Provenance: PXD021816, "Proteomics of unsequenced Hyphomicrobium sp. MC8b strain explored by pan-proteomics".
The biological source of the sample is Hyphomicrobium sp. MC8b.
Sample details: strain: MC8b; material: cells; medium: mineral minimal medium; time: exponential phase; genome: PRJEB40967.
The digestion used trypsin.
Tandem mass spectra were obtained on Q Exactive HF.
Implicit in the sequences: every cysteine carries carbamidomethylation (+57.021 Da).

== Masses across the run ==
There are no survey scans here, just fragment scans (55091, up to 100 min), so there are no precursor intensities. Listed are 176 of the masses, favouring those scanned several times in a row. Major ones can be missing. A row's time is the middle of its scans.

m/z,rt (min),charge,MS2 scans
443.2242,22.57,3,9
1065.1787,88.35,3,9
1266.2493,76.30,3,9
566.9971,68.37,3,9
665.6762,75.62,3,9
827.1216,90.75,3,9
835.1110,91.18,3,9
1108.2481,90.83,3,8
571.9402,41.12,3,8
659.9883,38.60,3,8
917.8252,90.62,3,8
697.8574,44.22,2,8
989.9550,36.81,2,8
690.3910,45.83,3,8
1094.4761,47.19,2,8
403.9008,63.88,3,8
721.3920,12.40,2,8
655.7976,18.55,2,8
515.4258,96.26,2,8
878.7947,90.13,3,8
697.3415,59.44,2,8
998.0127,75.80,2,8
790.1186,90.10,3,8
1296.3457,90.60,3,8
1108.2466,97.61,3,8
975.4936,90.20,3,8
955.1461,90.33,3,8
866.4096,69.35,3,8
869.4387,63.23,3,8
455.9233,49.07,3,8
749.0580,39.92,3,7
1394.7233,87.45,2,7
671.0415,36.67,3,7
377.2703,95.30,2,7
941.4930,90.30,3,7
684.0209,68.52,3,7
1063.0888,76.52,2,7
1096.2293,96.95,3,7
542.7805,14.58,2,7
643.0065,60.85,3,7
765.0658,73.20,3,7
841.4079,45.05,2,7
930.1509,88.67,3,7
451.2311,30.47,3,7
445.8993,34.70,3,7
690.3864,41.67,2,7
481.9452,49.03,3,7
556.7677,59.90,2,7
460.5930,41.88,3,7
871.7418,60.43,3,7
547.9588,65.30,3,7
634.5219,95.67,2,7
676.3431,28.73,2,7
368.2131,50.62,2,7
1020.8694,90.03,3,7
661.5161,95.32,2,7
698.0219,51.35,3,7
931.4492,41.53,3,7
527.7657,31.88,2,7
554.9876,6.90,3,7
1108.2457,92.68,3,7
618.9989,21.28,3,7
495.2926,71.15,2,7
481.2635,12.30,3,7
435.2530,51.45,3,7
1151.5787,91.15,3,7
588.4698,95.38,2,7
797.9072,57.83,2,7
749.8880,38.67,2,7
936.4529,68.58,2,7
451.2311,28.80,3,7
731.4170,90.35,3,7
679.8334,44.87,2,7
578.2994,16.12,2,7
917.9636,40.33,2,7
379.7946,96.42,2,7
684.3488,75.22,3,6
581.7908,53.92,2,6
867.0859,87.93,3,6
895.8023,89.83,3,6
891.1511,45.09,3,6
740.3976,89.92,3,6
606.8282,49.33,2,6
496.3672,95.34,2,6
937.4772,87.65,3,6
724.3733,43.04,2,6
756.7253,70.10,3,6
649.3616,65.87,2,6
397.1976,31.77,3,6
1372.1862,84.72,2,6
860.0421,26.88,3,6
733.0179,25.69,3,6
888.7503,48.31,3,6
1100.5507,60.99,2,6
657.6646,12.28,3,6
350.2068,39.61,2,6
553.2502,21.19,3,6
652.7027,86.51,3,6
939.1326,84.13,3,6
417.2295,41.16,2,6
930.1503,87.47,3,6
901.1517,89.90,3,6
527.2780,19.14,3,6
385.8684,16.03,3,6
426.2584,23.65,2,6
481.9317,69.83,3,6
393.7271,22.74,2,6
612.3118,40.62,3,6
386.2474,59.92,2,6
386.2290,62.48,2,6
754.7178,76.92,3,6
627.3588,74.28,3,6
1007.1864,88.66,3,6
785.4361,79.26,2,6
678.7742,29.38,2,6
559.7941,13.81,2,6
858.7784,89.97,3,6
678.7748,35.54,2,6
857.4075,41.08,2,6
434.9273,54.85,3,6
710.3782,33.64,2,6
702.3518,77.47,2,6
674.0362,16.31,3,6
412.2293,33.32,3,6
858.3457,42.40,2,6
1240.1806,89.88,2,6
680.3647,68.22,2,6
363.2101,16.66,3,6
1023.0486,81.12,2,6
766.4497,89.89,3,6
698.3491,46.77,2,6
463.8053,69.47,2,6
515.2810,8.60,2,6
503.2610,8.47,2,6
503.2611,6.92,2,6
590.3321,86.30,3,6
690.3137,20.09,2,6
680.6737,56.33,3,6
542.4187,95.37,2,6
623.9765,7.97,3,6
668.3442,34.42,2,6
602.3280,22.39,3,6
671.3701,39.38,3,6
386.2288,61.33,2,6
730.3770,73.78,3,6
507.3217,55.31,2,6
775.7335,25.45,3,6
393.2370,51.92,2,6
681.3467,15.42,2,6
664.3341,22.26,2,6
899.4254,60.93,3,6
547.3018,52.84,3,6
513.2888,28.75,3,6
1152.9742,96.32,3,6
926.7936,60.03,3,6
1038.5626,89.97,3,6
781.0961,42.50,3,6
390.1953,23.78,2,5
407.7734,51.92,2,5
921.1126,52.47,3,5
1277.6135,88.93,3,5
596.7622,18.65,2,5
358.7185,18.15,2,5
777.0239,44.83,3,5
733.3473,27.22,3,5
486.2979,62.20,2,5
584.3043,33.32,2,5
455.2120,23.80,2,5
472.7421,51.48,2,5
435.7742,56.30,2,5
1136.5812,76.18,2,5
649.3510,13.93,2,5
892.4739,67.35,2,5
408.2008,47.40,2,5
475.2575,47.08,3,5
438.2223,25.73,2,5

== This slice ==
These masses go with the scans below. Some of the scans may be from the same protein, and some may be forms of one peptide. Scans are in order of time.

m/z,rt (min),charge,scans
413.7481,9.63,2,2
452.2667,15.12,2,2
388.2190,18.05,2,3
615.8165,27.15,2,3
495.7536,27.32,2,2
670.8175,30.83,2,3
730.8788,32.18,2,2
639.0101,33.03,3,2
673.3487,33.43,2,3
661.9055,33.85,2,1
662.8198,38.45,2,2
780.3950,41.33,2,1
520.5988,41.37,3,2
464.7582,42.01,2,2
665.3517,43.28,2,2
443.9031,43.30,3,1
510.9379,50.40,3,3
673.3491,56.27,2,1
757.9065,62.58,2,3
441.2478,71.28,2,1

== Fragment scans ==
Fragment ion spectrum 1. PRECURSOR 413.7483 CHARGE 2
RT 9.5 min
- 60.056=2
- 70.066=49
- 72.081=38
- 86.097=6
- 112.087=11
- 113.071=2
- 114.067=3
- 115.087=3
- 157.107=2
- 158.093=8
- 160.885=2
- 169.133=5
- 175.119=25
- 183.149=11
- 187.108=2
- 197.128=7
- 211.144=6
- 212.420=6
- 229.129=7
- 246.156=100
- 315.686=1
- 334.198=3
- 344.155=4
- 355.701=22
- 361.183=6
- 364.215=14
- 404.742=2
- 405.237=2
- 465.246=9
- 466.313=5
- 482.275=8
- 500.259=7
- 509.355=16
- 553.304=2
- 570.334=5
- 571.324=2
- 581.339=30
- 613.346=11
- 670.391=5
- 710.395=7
Possible identities: {"VPLRDAR": "80%", "anything else": "20%"}
From: Small ribosomal subunit protein uS5 (rpsE, A0A1I7NCP8, Hyphomicrobium facile), if the peptide is right
Ion assignments: 70.066 imm(P); 72.081 imm(V); 86.097 imm(L/I); 112.087 imm(R-NH3); 157.107 y1-H2O; 158.093 y1-NH3; 169.133 a2; 175.119 y1; 183.149 internal PL-CO; 197.128 b2; 211.144 internal PL; 229.129 y2-NH3; 246.156 y2; 315.686 y5^2+; 344.155 y3-NH3; 355.701 y6-NH3^2+; 361.183 y3; 364.215 y6^2+; 404.742 p-H2O^2+; 405.237 p-NH3^2+; 466.313 b4; 482.275 internal PLRD; 500.259 y4-NH3; 581.339 b5; 613.346 y5-NH3; 710.395 y6-NH3

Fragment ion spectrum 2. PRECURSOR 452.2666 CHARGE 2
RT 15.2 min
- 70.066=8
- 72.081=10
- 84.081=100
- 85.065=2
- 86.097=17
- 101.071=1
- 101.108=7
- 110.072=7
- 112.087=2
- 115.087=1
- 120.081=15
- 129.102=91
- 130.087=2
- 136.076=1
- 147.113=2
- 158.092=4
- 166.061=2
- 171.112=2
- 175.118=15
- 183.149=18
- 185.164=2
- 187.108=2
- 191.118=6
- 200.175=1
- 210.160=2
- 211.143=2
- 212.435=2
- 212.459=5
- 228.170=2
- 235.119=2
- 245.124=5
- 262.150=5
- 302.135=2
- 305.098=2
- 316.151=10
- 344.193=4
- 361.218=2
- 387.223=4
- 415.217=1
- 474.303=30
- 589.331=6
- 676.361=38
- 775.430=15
Possible identities: {"KVSDIVSR": "99%"}
From: Small ribosomal subunit protein uS5 (rpsE, A0A1I7NCP8, Hyphomicrobium facile)
Ion assignments: 72.081 imm(V); 84.081 imm(K-NH3); 86.097 imm(L/I); 101.108 a1; 112.087 imm(R-NH3); 158.092 y1-NH3; 175.118 y1; 200.175 a2; 210.160 b2-H2O; 211.143 b2-NH3; 228.170 b2; 245.124 y2-NH3; 262.150 y2; 302.135 internal VSD; 316.151 internal SDI; 344.193 y3-NH3; 361.218 y3; 415.217 internal VSDI; 474.303 y4; 589.331 y5; 676.361 y6; 775.430 y7

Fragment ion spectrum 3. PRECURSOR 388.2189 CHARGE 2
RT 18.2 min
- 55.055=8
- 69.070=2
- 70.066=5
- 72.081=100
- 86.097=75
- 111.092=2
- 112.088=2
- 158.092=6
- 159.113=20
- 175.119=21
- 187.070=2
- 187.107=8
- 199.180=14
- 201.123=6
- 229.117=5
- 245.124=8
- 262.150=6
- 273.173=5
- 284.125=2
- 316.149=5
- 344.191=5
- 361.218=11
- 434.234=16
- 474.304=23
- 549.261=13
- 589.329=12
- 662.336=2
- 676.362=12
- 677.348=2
Compared with scan 2, this peptide measures about 128.10 Da lighter. Shared peaks include that scan's y1, y2, y3, y4, y5 and y6.
Possible identities: {"VSDIVSR": "99%"}
From: Small ribosomal subunit protein uS5 (rpsE, A0A1I7NCP8, Hyphomicrobium facile)
Ion assignments: 72.081 imm(V); 86.097 imm(L/I); 112.088 imm(R-NH3); 158.092 y1-NH3; 159.113 a2; 175.119 y1; 187.107 b2; 201.123 internal DI-CO; 229.117 internal DI; 245.124 y2-NH3; 262.150 y2; 284.125 b3-H2O; 316.149 internal SDI; 344.191 y3-NH3; 361.218 y3; 474.304 y4; 589.329 y5; 676.362 y6

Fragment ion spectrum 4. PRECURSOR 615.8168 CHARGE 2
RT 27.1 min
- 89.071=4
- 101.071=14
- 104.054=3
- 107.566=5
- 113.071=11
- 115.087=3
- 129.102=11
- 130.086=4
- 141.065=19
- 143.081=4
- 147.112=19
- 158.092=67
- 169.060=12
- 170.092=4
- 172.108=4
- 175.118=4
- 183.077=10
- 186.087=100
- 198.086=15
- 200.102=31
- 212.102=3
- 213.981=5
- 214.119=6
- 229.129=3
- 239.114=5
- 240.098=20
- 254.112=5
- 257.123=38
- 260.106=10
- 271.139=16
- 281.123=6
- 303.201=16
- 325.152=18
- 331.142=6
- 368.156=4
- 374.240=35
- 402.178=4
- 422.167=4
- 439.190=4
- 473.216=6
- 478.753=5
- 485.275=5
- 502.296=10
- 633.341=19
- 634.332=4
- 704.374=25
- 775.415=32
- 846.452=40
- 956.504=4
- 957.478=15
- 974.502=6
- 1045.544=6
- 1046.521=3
Possible identities: {"NAAQAIE(me)SVEGK": "20%", "NAAQAIESVE(me)GK": "20%", "anything else": "60%"}
From: histidine kinase (SAMN04488557_3607, A0A1I7NUA1, Hyphomicrobium facile), if the peptide is right
Ion assignments, taking the likeliest candidate: 101.071 imm(Q); 115.087 internal AA-CO; 129.102 y1-H2O; 130.086 y1-NH3; 143.081 internal AA; 147.112 y1; 158.092 a2; 169.060 b2-NH3; 172.108 internal AQ-CO; 186.087 b2; 200.102 internal AQ; 229.129 a3; 239.114 b3-H2O; 240.098 b3-NH3; 257.123 b3; 271.139 internal AAQ; 368.156 b4-NH3; 439.190 b5-NH3; 478.753 y9-H2O^2+; 775.415 y7; 846.452 y8; 956.504 y9-H2O; 957.478 y9-NH3; 974.502 y9; 1045.544 y10

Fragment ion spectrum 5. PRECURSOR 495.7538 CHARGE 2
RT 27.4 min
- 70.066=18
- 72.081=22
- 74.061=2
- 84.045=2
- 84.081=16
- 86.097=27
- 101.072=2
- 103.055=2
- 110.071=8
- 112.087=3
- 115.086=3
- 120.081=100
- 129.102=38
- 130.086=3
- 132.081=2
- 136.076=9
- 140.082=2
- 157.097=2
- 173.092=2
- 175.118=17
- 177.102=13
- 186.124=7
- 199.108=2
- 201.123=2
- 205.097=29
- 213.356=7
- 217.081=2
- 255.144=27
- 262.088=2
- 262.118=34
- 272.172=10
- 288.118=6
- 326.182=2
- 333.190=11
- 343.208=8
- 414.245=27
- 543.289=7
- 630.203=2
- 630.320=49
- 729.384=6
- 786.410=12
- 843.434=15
Possible identities: {"FGGVSEAAPR": "99%"}
From: histidine kinase (SAMN04488557_3607, A0A1I7NUA1, Hyphomicrobium facile)
Ion assignments: 70.066 imm(P); 72.081 imm(V); 84.045 imm(E-H2O); 112.087 imm(R-NH3); 120.081 imm(F); 129.102 internal GV-CO; 157.097 internal GV; 175.118 y1; 177.102 a2; 205.097 b2; 217.081 internal SE; 255.144 y2-NH3; 262.118 b3; 272.172 y2; 288.118 internal SEA; 326.182 y3-NH3; 343.208 y3; 414.245 y4; 543.289 y5; 630.320 y6; 729.384 y7; 786.410 y8; 843.434 y9

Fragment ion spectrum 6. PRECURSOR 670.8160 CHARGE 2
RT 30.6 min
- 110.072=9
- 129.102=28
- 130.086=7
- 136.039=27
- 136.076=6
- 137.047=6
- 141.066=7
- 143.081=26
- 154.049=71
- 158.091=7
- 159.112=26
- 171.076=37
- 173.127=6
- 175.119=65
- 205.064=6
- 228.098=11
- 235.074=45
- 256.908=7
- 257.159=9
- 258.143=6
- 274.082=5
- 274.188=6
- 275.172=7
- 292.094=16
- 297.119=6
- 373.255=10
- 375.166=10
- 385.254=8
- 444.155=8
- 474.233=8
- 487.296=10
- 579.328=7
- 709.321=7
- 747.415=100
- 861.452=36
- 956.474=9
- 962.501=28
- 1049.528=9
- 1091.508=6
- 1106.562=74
Possible identities: {"SM(ox)GSTNPYNVVR": "99%"}
From: Small ribosomal subunit protein uS5 (rpsE, A0A1I7NCP8, Hyphomicrobium facile)
Ion assignments: 136.076 imm(Y); 158.091 y1-NH3; 171.076 b2-CH4SO; 175.119 y1; 205.064 internal M(ox)G; 228.098 b3-CH4SO; 235.074 b2; 257.159 y2-NH3; 274.082 b3-H2O; 274.188 y2; 292.094 b3; 373.255 y3; 375.166 internal NPY; 474.233 internal PYNV; 487.296 y4; 747.415 y6; 861.452 y7; 962.501 y8; 1049.528 y9; 1106.562 y10

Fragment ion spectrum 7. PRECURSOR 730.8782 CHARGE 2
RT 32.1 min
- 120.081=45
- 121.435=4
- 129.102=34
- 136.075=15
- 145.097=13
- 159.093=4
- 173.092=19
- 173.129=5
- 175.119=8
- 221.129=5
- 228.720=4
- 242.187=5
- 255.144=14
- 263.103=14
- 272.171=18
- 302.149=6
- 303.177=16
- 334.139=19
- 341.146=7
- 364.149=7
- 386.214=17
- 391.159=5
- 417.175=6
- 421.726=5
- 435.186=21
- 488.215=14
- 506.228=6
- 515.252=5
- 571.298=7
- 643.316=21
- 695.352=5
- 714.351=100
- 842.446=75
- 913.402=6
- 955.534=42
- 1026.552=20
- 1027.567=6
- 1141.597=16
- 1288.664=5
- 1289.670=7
Possible identities: {"ATFDALKAQENPR": "99%"}
From: Small ribosomal subunit protein uS5 (rpsE, A0A1I7NCP8, Hyphomicrobium facile)
Ion assignments: 120.081 imm(F); 145.097 a2; 173.092 b2; 175.119 y1; 242.187 internal LK; 255.144 y2-NH3; 263.103 internal FD; 272.171 y2; 302.149 b3-H2O; 334.139 internal FDA; 341.146 internal ENP; 364.149 internal TFD; 386.214 y3; 417.175 b4-H2O; 421.726 y7^2+; 435.186 b4; 488.215 b5-H2O; 506.228 b5; 515.252 y4; 571.298 y10^2+; 643.316 y5; 695.352 y12^2+; 714.351 y6; 842.446 y7; 955.534 y8; 1026.552 y9; 1141.597 y10; 1288.664 y11; 1289.670 y11 isotope

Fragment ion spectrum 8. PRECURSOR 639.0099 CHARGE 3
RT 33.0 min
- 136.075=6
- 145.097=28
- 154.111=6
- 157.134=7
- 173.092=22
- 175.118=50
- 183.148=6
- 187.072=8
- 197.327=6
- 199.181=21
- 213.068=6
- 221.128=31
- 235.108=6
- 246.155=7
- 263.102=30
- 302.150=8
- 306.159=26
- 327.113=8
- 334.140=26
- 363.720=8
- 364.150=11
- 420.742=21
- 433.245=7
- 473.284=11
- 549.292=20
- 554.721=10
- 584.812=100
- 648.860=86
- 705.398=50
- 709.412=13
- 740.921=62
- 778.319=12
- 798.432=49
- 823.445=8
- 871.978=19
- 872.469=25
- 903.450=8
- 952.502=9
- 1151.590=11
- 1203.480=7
Compared with scan 7, the neutral mass is about 454.27 Da heavier. Shared peaks include scan 7's b2 and y1. Shifted by that mass, divided by the ion's charge: scan 7's y7^2+ to 648.860 (y12^2+ here), y10^2+ to 798.432 (y15^2+ here).
Possible identities: {"ATFDALKAQENPRGVAAR": "99%"}
From: Small ribosomal subunit protein uS5 (rpsE, A0A1I7NCP8, Hyphomicrobium facile)
Ion assignments: 145.097 a2; 173.092 b2; 175.118 y1; 187.072 internal DA; 235.108 internal FD-CO; 246.155 y2; 263.102 internal FD; 302.150 b3-H2O; 334.140 internal FDA; 363.720 y7^2+; 364.150 internal TFD; 420.742 y8^2+; 473.284 y5; 549.292 y10^2+; 584.812 y11^2+; 648.860 y12^2+; 705.398 y13^2+; 709.412 y7-NH3; 740.921 y14^2+; 798.432 y15^2+; 823.445 y8-NH3; 871.978 y16^2+; 952.502 y9-NH3; 1151.590 y11-NH3

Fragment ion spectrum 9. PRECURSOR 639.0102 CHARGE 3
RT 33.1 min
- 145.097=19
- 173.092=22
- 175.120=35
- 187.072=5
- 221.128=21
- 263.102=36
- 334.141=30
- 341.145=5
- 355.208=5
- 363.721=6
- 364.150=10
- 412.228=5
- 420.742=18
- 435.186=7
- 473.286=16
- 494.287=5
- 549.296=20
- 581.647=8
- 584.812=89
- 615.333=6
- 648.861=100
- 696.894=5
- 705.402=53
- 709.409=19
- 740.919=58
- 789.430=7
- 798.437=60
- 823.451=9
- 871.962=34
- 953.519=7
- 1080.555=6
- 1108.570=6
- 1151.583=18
Same precursor as scan 8 and at about the same time. The peaks in common include that scan's y8^2+, y10^2+, y11^2+, y12^2+, y13^2+, y14^2+, y15^2+ and y16^2+.
Possible identities: {"ATFDALKAQENPRGVAAR": "99%"}
From: Small ribosomal subunit protein uS5 (rpsE, A0A1I7NCP8, Hyphomicrobium facile)
Ion assignments: 145.097 a2; 173.092 b2; 175.120 y1; 187.072 internal DA; 263.102 internal FD; 334.141 internal FDA; 341.145 internal ENP; 355.208 y7-NH3^2+; 363.721 y7^2+; 364.150 internal TFD; 412.228 y8-NH3^2+; 420.742 y8^2+; 435.186 b4; 473.286 y5; 549.296 y10^2+; 581.647 y16^3+; 584.812 y11^2+; 615.333 y17^3+; 648.861 y12^2+; 696.894 y13-NH3^2+; 705.402 y13^2+; 709.409 y7-NH3; 740.919 y14^2+; 789.430 y15-H2O^2+; 798.437 y15^2+; 823.451 y8-NH3; 871.962 y16^2+; 1080.555 y10-NH3; 1151.583 y11-NH3

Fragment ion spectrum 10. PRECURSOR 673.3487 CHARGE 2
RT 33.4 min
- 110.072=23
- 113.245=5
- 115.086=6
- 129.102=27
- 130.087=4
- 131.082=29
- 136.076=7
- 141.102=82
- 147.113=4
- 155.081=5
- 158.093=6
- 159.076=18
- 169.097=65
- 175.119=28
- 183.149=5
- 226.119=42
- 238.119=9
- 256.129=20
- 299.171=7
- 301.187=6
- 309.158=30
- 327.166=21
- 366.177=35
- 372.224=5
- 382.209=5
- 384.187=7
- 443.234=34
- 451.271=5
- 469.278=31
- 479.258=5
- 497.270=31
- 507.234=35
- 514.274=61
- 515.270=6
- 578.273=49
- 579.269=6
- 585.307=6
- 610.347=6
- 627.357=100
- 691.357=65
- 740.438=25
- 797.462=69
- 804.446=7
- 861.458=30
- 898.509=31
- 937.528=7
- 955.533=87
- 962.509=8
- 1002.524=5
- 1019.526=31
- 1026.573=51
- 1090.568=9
Possible identities: {"SAPAGTGIIAGGAM(ox)R": "99%"}
From: Small ribosomal subunit protein uS5 (rpsE, A0A1I7NCP8, Hyphomicrobium facile)
Ion assignments: 131.082 a2; 158.093 y1-NH3; 159.076 b2; 175.119 y1; 226.119 internal PAG; 238.119 b3-H2O; 256.129 b3; 299.171 a4; 309.158 b4-H2O; 327.166 b4; 366.177 b5-H2O; 384.187 b5; 443.234 y5-CH4SO; 497.270 internal PAGTGI; 507.234 y5; 514.274 y6-CH4SO; 578.273 y6; 585.307 y13-H2O^2+; 627.357 y7-CH4SO; 691.357 y7; 740.438 y8-CH4SO; 797.462 y9-CH4SO; 804.446 y8; 861.458 y9; 898.509 y10-CH4SO; 955.533 y11-CH4SO; 962.509 y10; 1019.526 y11; 1026.573 y12-CH4SO; 1090.568 y12

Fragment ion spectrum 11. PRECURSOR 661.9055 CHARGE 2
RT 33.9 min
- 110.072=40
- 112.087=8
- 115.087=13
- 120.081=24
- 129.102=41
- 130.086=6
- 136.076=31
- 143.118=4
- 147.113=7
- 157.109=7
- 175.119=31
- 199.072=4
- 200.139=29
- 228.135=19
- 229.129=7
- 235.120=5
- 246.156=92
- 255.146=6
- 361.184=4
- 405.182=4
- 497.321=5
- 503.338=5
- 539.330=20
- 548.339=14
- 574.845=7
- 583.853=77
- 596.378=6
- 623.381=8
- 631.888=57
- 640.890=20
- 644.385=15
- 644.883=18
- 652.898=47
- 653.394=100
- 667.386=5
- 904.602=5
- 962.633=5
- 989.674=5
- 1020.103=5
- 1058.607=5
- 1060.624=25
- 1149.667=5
Possible identities: {"NLLRVPLRDAR": "99%"}
From: Small ribosomal subunit protein uS5 (rpsE, A0A1I7NCP8, Hyphomicrobium facile)
Ion assignments: 112.087 imm(R-NH3); 157.109 y1-H2O; 175.119 y1; 200.139 a2; 228.135 b2; 229.129 y2-NH3; 246.156 y2; 361.184 y3; 497.321 b4; 539.330 b9^2+; 548.339 y9^2+; 574.845 b10^2+; 596.378 b5; 652.898 p-H2O^2+; 653.394 p-NH3^2+; 962.633 b8; 1060.624 b9-NH3

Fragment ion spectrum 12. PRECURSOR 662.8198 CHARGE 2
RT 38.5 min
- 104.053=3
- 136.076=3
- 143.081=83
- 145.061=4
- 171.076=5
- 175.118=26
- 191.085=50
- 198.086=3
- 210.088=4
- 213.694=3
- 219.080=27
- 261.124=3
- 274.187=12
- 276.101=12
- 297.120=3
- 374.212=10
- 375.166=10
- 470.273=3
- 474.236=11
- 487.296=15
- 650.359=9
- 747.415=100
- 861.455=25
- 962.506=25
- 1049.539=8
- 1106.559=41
Compared with scan 6, the neutral mass is about 15.99 Da lighter. The peaks in common include scan 6's y1, y2, y4, y6, y7, y8, y9 and y10. Shifted by that mass: scan 6's b2 to 219.080, b3 to 276.101.
Possible identities: {"SMGSTNPYNVVR": "99%"}
From: Small ribosomal subunit protein uS5 (rpsE, A0A1I7NCP8, Hyphomicrobium facile)
Ion assignments: 104.053 imm(M); 136.076 imm(Y); 145.061 internal GS; 175.118 y1; 191.085 a2; 219.080 b2; 261.124 internal PY; 274.187 y2; 276.101 b3; 374.212 y6^2+; 375.166 internal NPY; 470.273 y4-NH3; 474.236 internal PYNV; 487.296 y4; 650.359 y5; 747.415 y6; 861.455 y7; 962.506 y8; 1049.539 y9; 1106.559 y10

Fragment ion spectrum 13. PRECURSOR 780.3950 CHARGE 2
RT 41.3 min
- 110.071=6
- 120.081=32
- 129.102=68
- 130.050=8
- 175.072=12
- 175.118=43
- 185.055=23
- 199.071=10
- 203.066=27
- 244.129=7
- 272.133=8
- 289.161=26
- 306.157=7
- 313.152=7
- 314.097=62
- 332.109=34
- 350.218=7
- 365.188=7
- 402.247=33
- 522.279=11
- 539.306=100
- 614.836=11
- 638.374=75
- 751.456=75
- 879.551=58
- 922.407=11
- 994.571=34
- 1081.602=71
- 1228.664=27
Possible identities: {"DSEFSDKLVHINR": "99%"}
From: Small ribosomal subunit protein uS5 (rpsE, A0A1I7NCP8, Hyphomicrobium facile)
Ion assignments: 110.071 imm(H); 120.081 imm(F); 175.072 a2; 175.118 y1; 185.055 b2-H2O; 203.066 b2; 244.129 internal DK; 272.133 y2-NH3; 289.161 y2; 314.097 b3-H2O; 332.109 b3; 350.218 internal LVH; 402.247 y3; 522.279 y4-NH3; 539.306 y4; 614.836 y10^2+; 638.374 y5; 751.456 y6; 879.551 y7; 922.407 b8; 994.571 y8; 1081.602 y9; 1228.664 y10

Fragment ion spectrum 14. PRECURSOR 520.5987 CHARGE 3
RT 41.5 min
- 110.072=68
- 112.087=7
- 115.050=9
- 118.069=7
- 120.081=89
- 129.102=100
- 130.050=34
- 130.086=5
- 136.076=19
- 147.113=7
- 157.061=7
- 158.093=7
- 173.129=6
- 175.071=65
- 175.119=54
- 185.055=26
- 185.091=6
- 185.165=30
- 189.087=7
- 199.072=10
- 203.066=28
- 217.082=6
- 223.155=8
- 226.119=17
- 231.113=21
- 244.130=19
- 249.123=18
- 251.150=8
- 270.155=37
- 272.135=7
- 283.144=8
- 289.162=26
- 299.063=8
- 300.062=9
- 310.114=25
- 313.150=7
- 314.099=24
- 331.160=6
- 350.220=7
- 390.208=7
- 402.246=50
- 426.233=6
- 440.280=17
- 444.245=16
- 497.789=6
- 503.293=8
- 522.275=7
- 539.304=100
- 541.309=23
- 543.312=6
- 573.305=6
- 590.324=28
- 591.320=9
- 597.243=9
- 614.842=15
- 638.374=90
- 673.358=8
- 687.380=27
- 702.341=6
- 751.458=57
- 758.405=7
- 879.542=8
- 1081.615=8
The same neutral mass as scan 13, at another charge and at about the same time. Recurring here: that scan's y1, y2, y3, y4, y5, y6, y9 and y10^2+.
Possible identities: {"DSEFSDKLVHINR": "99%"}
From: Small ribosomal subunit protein uS5 (rpsE, A0A1I7NCP8, Hyphomicrobium facile)
Ion assignments: 110.072 imm(H); 112.087 imm(R-NH3); 120.081 imm(F); 158.093 y1-NH3; 175.071 a2; 175.119 y1; 185.055 b2-H2O; 189.087 internal SE-CO; 199.072 internal SE-H2O; 203.066 b2; 217.082 internal SE; 223.155 internal HI-CO; 244.130 internal DK; 251.150 internal HI; 270.155 y4^2+; 272.135 y2-NH3; 289.162 y2; 313.150 internal SDK-H2O; 314.099 b3-H2O; 331.160 internal SDK; 350.220 internal LVH; 402.246 y3; 440.280 y7^2+; 444.245 internal SDKL; 497.789 y8^2+; 522.275 y4-NH3; 539.304 y4; 541.309 y9^2+; 614.842 y10^2+; 638.374 y5; 751.458 y6; 1081.615 y9

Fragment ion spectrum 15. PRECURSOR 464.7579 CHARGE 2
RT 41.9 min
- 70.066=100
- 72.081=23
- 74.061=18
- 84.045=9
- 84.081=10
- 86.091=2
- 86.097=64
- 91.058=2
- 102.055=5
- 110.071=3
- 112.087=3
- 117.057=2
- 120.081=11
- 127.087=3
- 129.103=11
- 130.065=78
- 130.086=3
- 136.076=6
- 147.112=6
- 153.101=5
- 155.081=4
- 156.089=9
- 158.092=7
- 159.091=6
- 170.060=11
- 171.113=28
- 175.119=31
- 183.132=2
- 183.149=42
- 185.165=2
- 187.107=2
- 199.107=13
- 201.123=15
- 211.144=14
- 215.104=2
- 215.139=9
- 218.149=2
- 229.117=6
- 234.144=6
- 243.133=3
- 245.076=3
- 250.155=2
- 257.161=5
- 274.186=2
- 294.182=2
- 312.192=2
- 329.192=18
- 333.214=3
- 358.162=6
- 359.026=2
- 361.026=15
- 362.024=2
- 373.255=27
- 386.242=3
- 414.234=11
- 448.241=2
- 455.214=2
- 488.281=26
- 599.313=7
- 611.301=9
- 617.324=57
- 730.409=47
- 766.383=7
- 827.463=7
Possible identities: unknown

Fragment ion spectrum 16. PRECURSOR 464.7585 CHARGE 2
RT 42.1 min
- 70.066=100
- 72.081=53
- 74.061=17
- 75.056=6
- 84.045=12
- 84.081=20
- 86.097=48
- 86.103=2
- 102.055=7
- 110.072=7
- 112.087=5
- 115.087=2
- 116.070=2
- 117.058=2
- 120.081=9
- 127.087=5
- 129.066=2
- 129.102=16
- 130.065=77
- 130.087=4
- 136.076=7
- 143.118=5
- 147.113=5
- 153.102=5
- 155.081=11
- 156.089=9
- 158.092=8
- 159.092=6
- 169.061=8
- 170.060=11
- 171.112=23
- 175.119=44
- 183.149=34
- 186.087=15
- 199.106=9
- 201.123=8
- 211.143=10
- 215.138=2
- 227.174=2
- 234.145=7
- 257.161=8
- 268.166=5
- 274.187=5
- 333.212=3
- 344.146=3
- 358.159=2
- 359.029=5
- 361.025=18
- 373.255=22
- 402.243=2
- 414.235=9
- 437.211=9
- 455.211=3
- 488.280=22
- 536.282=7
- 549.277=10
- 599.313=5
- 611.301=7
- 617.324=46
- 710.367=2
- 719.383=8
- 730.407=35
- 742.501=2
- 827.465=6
Possible identities: unknown

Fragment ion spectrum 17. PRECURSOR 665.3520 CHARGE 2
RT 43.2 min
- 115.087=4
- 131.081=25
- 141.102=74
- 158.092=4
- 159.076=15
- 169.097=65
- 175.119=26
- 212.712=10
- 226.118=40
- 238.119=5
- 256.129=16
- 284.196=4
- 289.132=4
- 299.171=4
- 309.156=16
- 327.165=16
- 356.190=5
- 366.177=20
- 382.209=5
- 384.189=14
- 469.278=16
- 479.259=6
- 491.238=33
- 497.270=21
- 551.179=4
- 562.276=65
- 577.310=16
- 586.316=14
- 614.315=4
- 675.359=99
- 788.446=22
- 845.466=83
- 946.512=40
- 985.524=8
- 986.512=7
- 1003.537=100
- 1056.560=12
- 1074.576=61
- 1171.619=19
Against scan 10, this peptide measures about 15.99 Da lighter. Shared peaks include scan 10's b2, b3, b4, b5 and y1. Moved by the same mass: scan 10's y5 to 491.238, y6 to 562.276, y7 to 675.359, y8 to 788.446, y9 to 845.466.
Possible identities: {"SAPAGTGIIAGGAMR": "99%"}
From: Small ribosomal subunit protein uS5 (rpsE, A0A1I7NCP8, Hyphomicrobium facile)
Ion assignments: 131.081 a2; 141.102 internal AP-CO; 158.092 y1-NH3; 159.076 b2; 169.097 internal AP; 175.119 y1; 226.118 internal PAG; 238.119 b3-H2O; 256.129 b3; 284.196 internal GII; 289.132 y2-NH3; 299.171 a4; 309.156 b4-H2O; 327.165 b4; 356.190 a5; 366.177 b5-H2O; 384.189 b5; 491.238 y5; 497.270 internal PAGTGI; 562.276 y6; 577.310 y13-H2O^2+; 586.316 y13^2+; 675.359 y7; 788.446 y8; 845.466 y9; 946.512 y10; 985.524 y11-H2O; 986.512 y11-NH3; 1003.537 y11; 1056.560 y12-H2O; 1074.576 y12; 1171.619 y13

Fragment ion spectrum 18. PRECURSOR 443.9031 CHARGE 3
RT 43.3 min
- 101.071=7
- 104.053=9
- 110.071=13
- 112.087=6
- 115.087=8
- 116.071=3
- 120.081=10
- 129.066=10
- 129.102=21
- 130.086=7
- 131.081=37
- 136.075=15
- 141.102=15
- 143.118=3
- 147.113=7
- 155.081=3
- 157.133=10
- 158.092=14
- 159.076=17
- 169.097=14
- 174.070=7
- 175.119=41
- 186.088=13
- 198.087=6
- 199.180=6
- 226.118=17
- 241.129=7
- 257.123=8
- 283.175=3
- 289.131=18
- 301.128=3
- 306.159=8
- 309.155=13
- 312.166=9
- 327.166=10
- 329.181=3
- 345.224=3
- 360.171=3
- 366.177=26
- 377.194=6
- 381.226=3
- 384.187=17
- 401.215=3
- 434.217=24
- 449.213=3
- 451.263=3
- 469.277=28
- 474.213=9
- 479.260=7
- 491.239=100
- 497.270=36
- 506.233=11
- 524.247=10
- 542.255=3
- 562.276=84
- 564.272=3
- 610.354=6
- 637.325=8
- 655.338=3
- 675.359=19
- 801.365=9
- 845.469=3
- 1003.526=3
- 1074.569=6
Same neutral mass as scan 17, in a different charge state and at about the same time. Shared peaks include scan 17's b5, y1, y5, y6, y7, y9, y11 and y12.
Possible identities: {"SAPAGTGIIAGGAMR": "99%"}
From: Small ribosomal subunit protein uS5 (rpsE, A0A1I7NCP8, Hyphomicrobium facile)
Ion assignments: 101.071 internal AG-CO; 104.053 imm(M); 112.087 imm(R-NH3); 129.066 internal AG; 131.081 a2; 141.102 internal AP-CO; 158.092 y1-NH3; 159.076 b2; 169.097 internal AP; 175.119 y1; 186.088 internal AGG; 226.118 internal PAG; 257.123 internal AGGA; 289.131 y2-NH3; 306.159 y2; 309.155 b4-H2O; 327.166 b4; 329.181 internal GTGI; 360.171 y3-NH3; 366.177 b5-H2O; 377.194 y3; 384.187 b5; 434.217 y4; 474.213 y5-NH3; 491.239 y5; 497.270 internal PAGTGI; 524.247 b7-H2O; 542.255 b7; 562.276 y6; 637.325 b8-H2O; 655.338 b8; 675.359 y7; 845.469 y9; 1003.526 y11; 1074.569 y12

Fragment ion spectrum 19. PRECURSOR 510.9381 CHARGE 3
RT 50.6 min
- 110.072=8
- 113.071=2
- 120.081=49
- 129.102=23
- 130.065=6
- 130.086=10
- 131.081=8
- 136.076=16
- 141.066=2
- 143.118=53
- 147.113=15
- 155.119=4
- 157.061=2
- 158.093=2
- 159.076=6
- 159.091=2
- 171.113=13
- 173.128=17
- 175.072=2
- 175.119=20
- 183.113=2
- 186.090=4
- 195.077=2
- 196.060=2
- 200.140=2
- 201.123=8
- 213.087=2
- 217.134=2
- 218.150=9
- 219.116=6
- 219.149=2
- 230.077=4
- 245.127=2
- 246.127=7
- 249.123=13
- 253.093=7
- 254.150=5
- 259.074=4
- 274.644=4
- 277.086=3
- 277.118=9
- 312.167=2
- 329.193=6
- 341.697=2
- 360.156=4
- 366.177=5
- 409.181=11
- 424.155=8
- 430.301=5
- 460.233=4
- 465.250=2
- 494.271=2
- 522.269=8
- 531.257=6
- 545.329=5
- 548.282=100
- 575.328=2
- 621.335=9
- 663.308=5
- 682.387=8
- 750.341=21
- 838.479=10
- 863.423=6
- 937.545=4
Possible identities: {"AVFEM(ox)VGVHDIVAK": "99%"}
From: Small ribosomal subunit protein uS5 (rpsE, A0A1I7NCP8, Hyphomicrobium facile)
Ion assignments: 110.072 imm(H); 120.081 imm(F); 129.102 y1-H2O; 130.086 y1-NH3; 143.118 a2; 147.113 y1; 171.113 b2; 200.140 y2-H2O; 201.123 y2-NH3; 218.150 y2; 341.697 y6^2+; 366.177 internal HDI; 409.181 internal GVHD; 424.155 internal FEM(ox); 430.301 y4; 545.329 y5; 682.387 y6; 750.341 b7; 838.479 y8; 937.545 y9

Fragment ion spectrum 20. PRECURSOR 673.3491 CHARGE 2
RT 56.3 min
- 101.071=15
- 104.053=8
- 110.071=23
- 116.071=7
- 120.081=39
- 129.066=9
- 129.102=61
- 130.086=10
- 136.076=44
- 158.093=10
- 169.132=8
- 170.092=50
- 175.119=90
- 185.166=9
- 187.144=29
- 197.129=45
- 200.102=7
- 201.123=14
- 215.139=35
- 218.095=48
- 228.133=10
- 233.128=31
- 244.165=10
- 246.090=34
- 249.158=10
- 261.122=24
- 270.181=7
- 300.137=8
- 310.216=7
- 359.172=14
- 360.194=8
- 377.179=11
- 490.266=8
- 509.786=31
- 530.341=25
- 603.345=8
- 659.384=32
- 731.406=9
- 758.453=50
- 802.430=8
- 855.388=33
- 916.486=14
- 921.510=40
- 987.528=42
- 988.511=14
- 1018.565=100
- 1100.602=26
Possible identities: {"NMLANAQLISDR": "99%"}
From: histidine kinase (SAMN04488557_3607, A0A1I7NUA1, Hyphomicrobium facile)
Ion assignments: 101.071 imm(Q); 104.053 imm(M); 158.093 y1-NH3; 175.119 y1; 218.095 a2; 246.090 b2; 359.172 b3; 377.179 y3; 490.266 y4; 603.345 y5; 731.406 y6; 802.430 y7; 916.486 y8; 987.528 y9; 1100.602 y10

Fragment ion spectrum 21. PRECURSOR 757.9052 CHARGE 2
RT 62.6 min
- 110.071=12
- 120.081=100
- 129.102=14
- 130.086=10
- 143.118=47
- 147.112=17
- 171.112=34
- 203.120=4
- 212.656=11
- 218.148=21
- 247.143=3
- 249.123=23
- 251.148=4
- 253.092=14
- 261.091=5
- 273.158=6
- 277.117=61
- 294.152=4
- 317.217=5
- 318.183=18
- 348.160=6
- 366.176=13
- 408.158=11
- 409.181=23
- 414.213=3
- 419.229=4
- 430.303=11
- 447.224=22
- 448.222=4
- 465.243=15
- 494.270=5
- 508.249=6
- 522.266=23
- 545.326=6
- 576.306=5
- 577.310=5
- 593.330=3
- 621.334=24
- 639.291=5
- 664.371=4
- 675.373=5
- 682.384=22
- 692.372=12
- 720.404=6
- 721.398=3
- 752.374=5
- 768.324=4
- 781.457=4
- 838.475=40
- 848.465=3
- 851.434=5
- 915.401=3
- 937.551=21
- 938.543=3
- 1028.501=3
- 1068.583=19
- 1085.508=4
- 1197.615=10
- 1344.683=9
Compared with scan 19, the neutral mass is about 16.00 Da lighter. Recurring here: scan 19's b2, y1, y2, y4, y5, y6, y8 and y9.
Possible identities: {"AVFEMVGVHDIVAK": "99%"}
From: Small ribosomal subunit protein uS5 (rpsE, A0A1I7NCP8, Hyphomicrobium facile)
Ion assignments: 110.071 imm(H); 120.081 imm(F); 129.102 y1-H2O; 130.086 y1-NH3; 143.118 a2; 147.112 y1; 171.112 b2; 218.148 y2; 247.143 internal VF; 249.123 internal FE-CO; 253.092 internal HD; 261.091 internal EM; 277.117 internal FE; 317.217 y3; 318.183 b3; 366.176 internal HDI; 408.158 internal FEM; 409.181 internal GVHD; 419.229 a4; 430.303 y4; 447.224 b4; 465.243 internal VHDI; 545.326 y5; 664.371 y6-H2O; 682.384 y6; 781.457 y7; 838.475 y8; 937.551 y9; 1068.583 y10; 1085.508 b10; 1197.615 y11; 1344.683 y12

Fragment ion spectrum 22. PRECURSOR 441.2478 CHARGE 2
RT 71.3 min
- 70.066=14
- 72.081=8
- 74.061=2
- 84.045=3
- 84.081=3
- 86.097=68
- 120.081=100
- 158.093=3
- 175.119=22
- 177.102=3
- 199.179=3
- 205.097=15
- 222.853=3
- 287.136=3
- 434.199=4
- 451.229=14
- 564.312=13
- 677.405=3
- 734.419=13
Possible identities: {"FGLLFER": "99%"}
From: DNA polymerase III subunit alpha (SAMN04488557_2046, A0A1I7NG78, Hyphomicrobium facile)
Ion assignments: 84.045 imm(E-H2O); 86.097 imm(L/I); 120.081 imm(F); 158.093 y1-NH3; 175.119 y1; 177.102 a2; 205.097 b2; 287.136 y2-NH3; 434.199 y3-NH3; 451.229 y3; 564.312 y4; 677.405 y5; 734.419 y6

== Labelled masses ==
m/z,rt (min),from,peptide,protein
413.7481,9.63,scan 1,VPLRDAR (uncertain),"rpsE, if the peptide is right"
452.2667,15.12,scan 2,KVSDIVSR,rpsE
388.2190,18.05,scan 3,VSDIVSR,rpsE
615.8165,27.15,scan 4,NAAQAIE(me)SVEGK (only a guess),"histidine kinase (A0A1I7NUA1), if the peptide is right"
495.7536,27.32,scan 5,FGGVSEAAPR,histidine kinase (A0A1I7NUA1)
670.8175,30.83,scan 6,SM(ox)GSTNPYNVVR,rpsE
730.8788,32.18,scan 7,ATFDALKAQENPR,rpsE
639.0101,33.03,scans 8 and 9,ATFDALKAQENPRGVAAR,rpsE
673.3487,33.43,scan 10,SAPAGTGIIAGGAM(ox)R,rpsE
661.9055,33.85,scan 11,NLLRVPLRDAR,rpsE
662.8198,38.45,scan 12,SMGSTNPYNVVR,rpsE
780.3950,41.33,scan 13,DSEFSDKLVHINR,rpsE
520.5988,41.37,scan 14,DSEFSDKLVHINR,rpsE
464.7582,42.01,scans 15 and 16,unknown,-
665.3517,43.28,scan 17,SAPAGTGIIAGGAMR,rpsE
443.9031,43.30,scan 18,SAPAGTGIIAGGAMR,rpsE
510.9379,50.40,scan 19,AVFEM(ox)VGVHDIVAK,rpsE
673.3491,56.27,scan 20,NMLANAQLISDR,histidine kinase (A0A1I7NUA1)
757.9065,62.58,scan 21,AVFEMVGVHDIVAK,rpsE
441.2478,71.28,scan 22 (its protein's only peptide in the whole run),FGLLFER,DNA polymerase III subunit alpha (A0A1I7NG78) (rests on one peptide)

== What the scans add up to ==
- Scans 2, 3, 6, 7, 8, 9, 10, 11, 12, 13, 14, 17, 18, 19 and 21: 9 peptides of Small ribosomal subunit protein uS5 (rpsE, A0A1I7NCP8, Hyphomicrobium facile). These scans cover residues 17-29, 79-89, 108-166 and 170-177 of its 191 residues. Scan 1 may belong here too.
- Scans 5 and 20: 2 peptides of histidine kinase (SAMN04488557_3607, A0A1I7NUA1, Hyphomicrobium facile). These scans cover residues 305-316 and 349-358 of its 510 residues. Scan 4 may belong here too.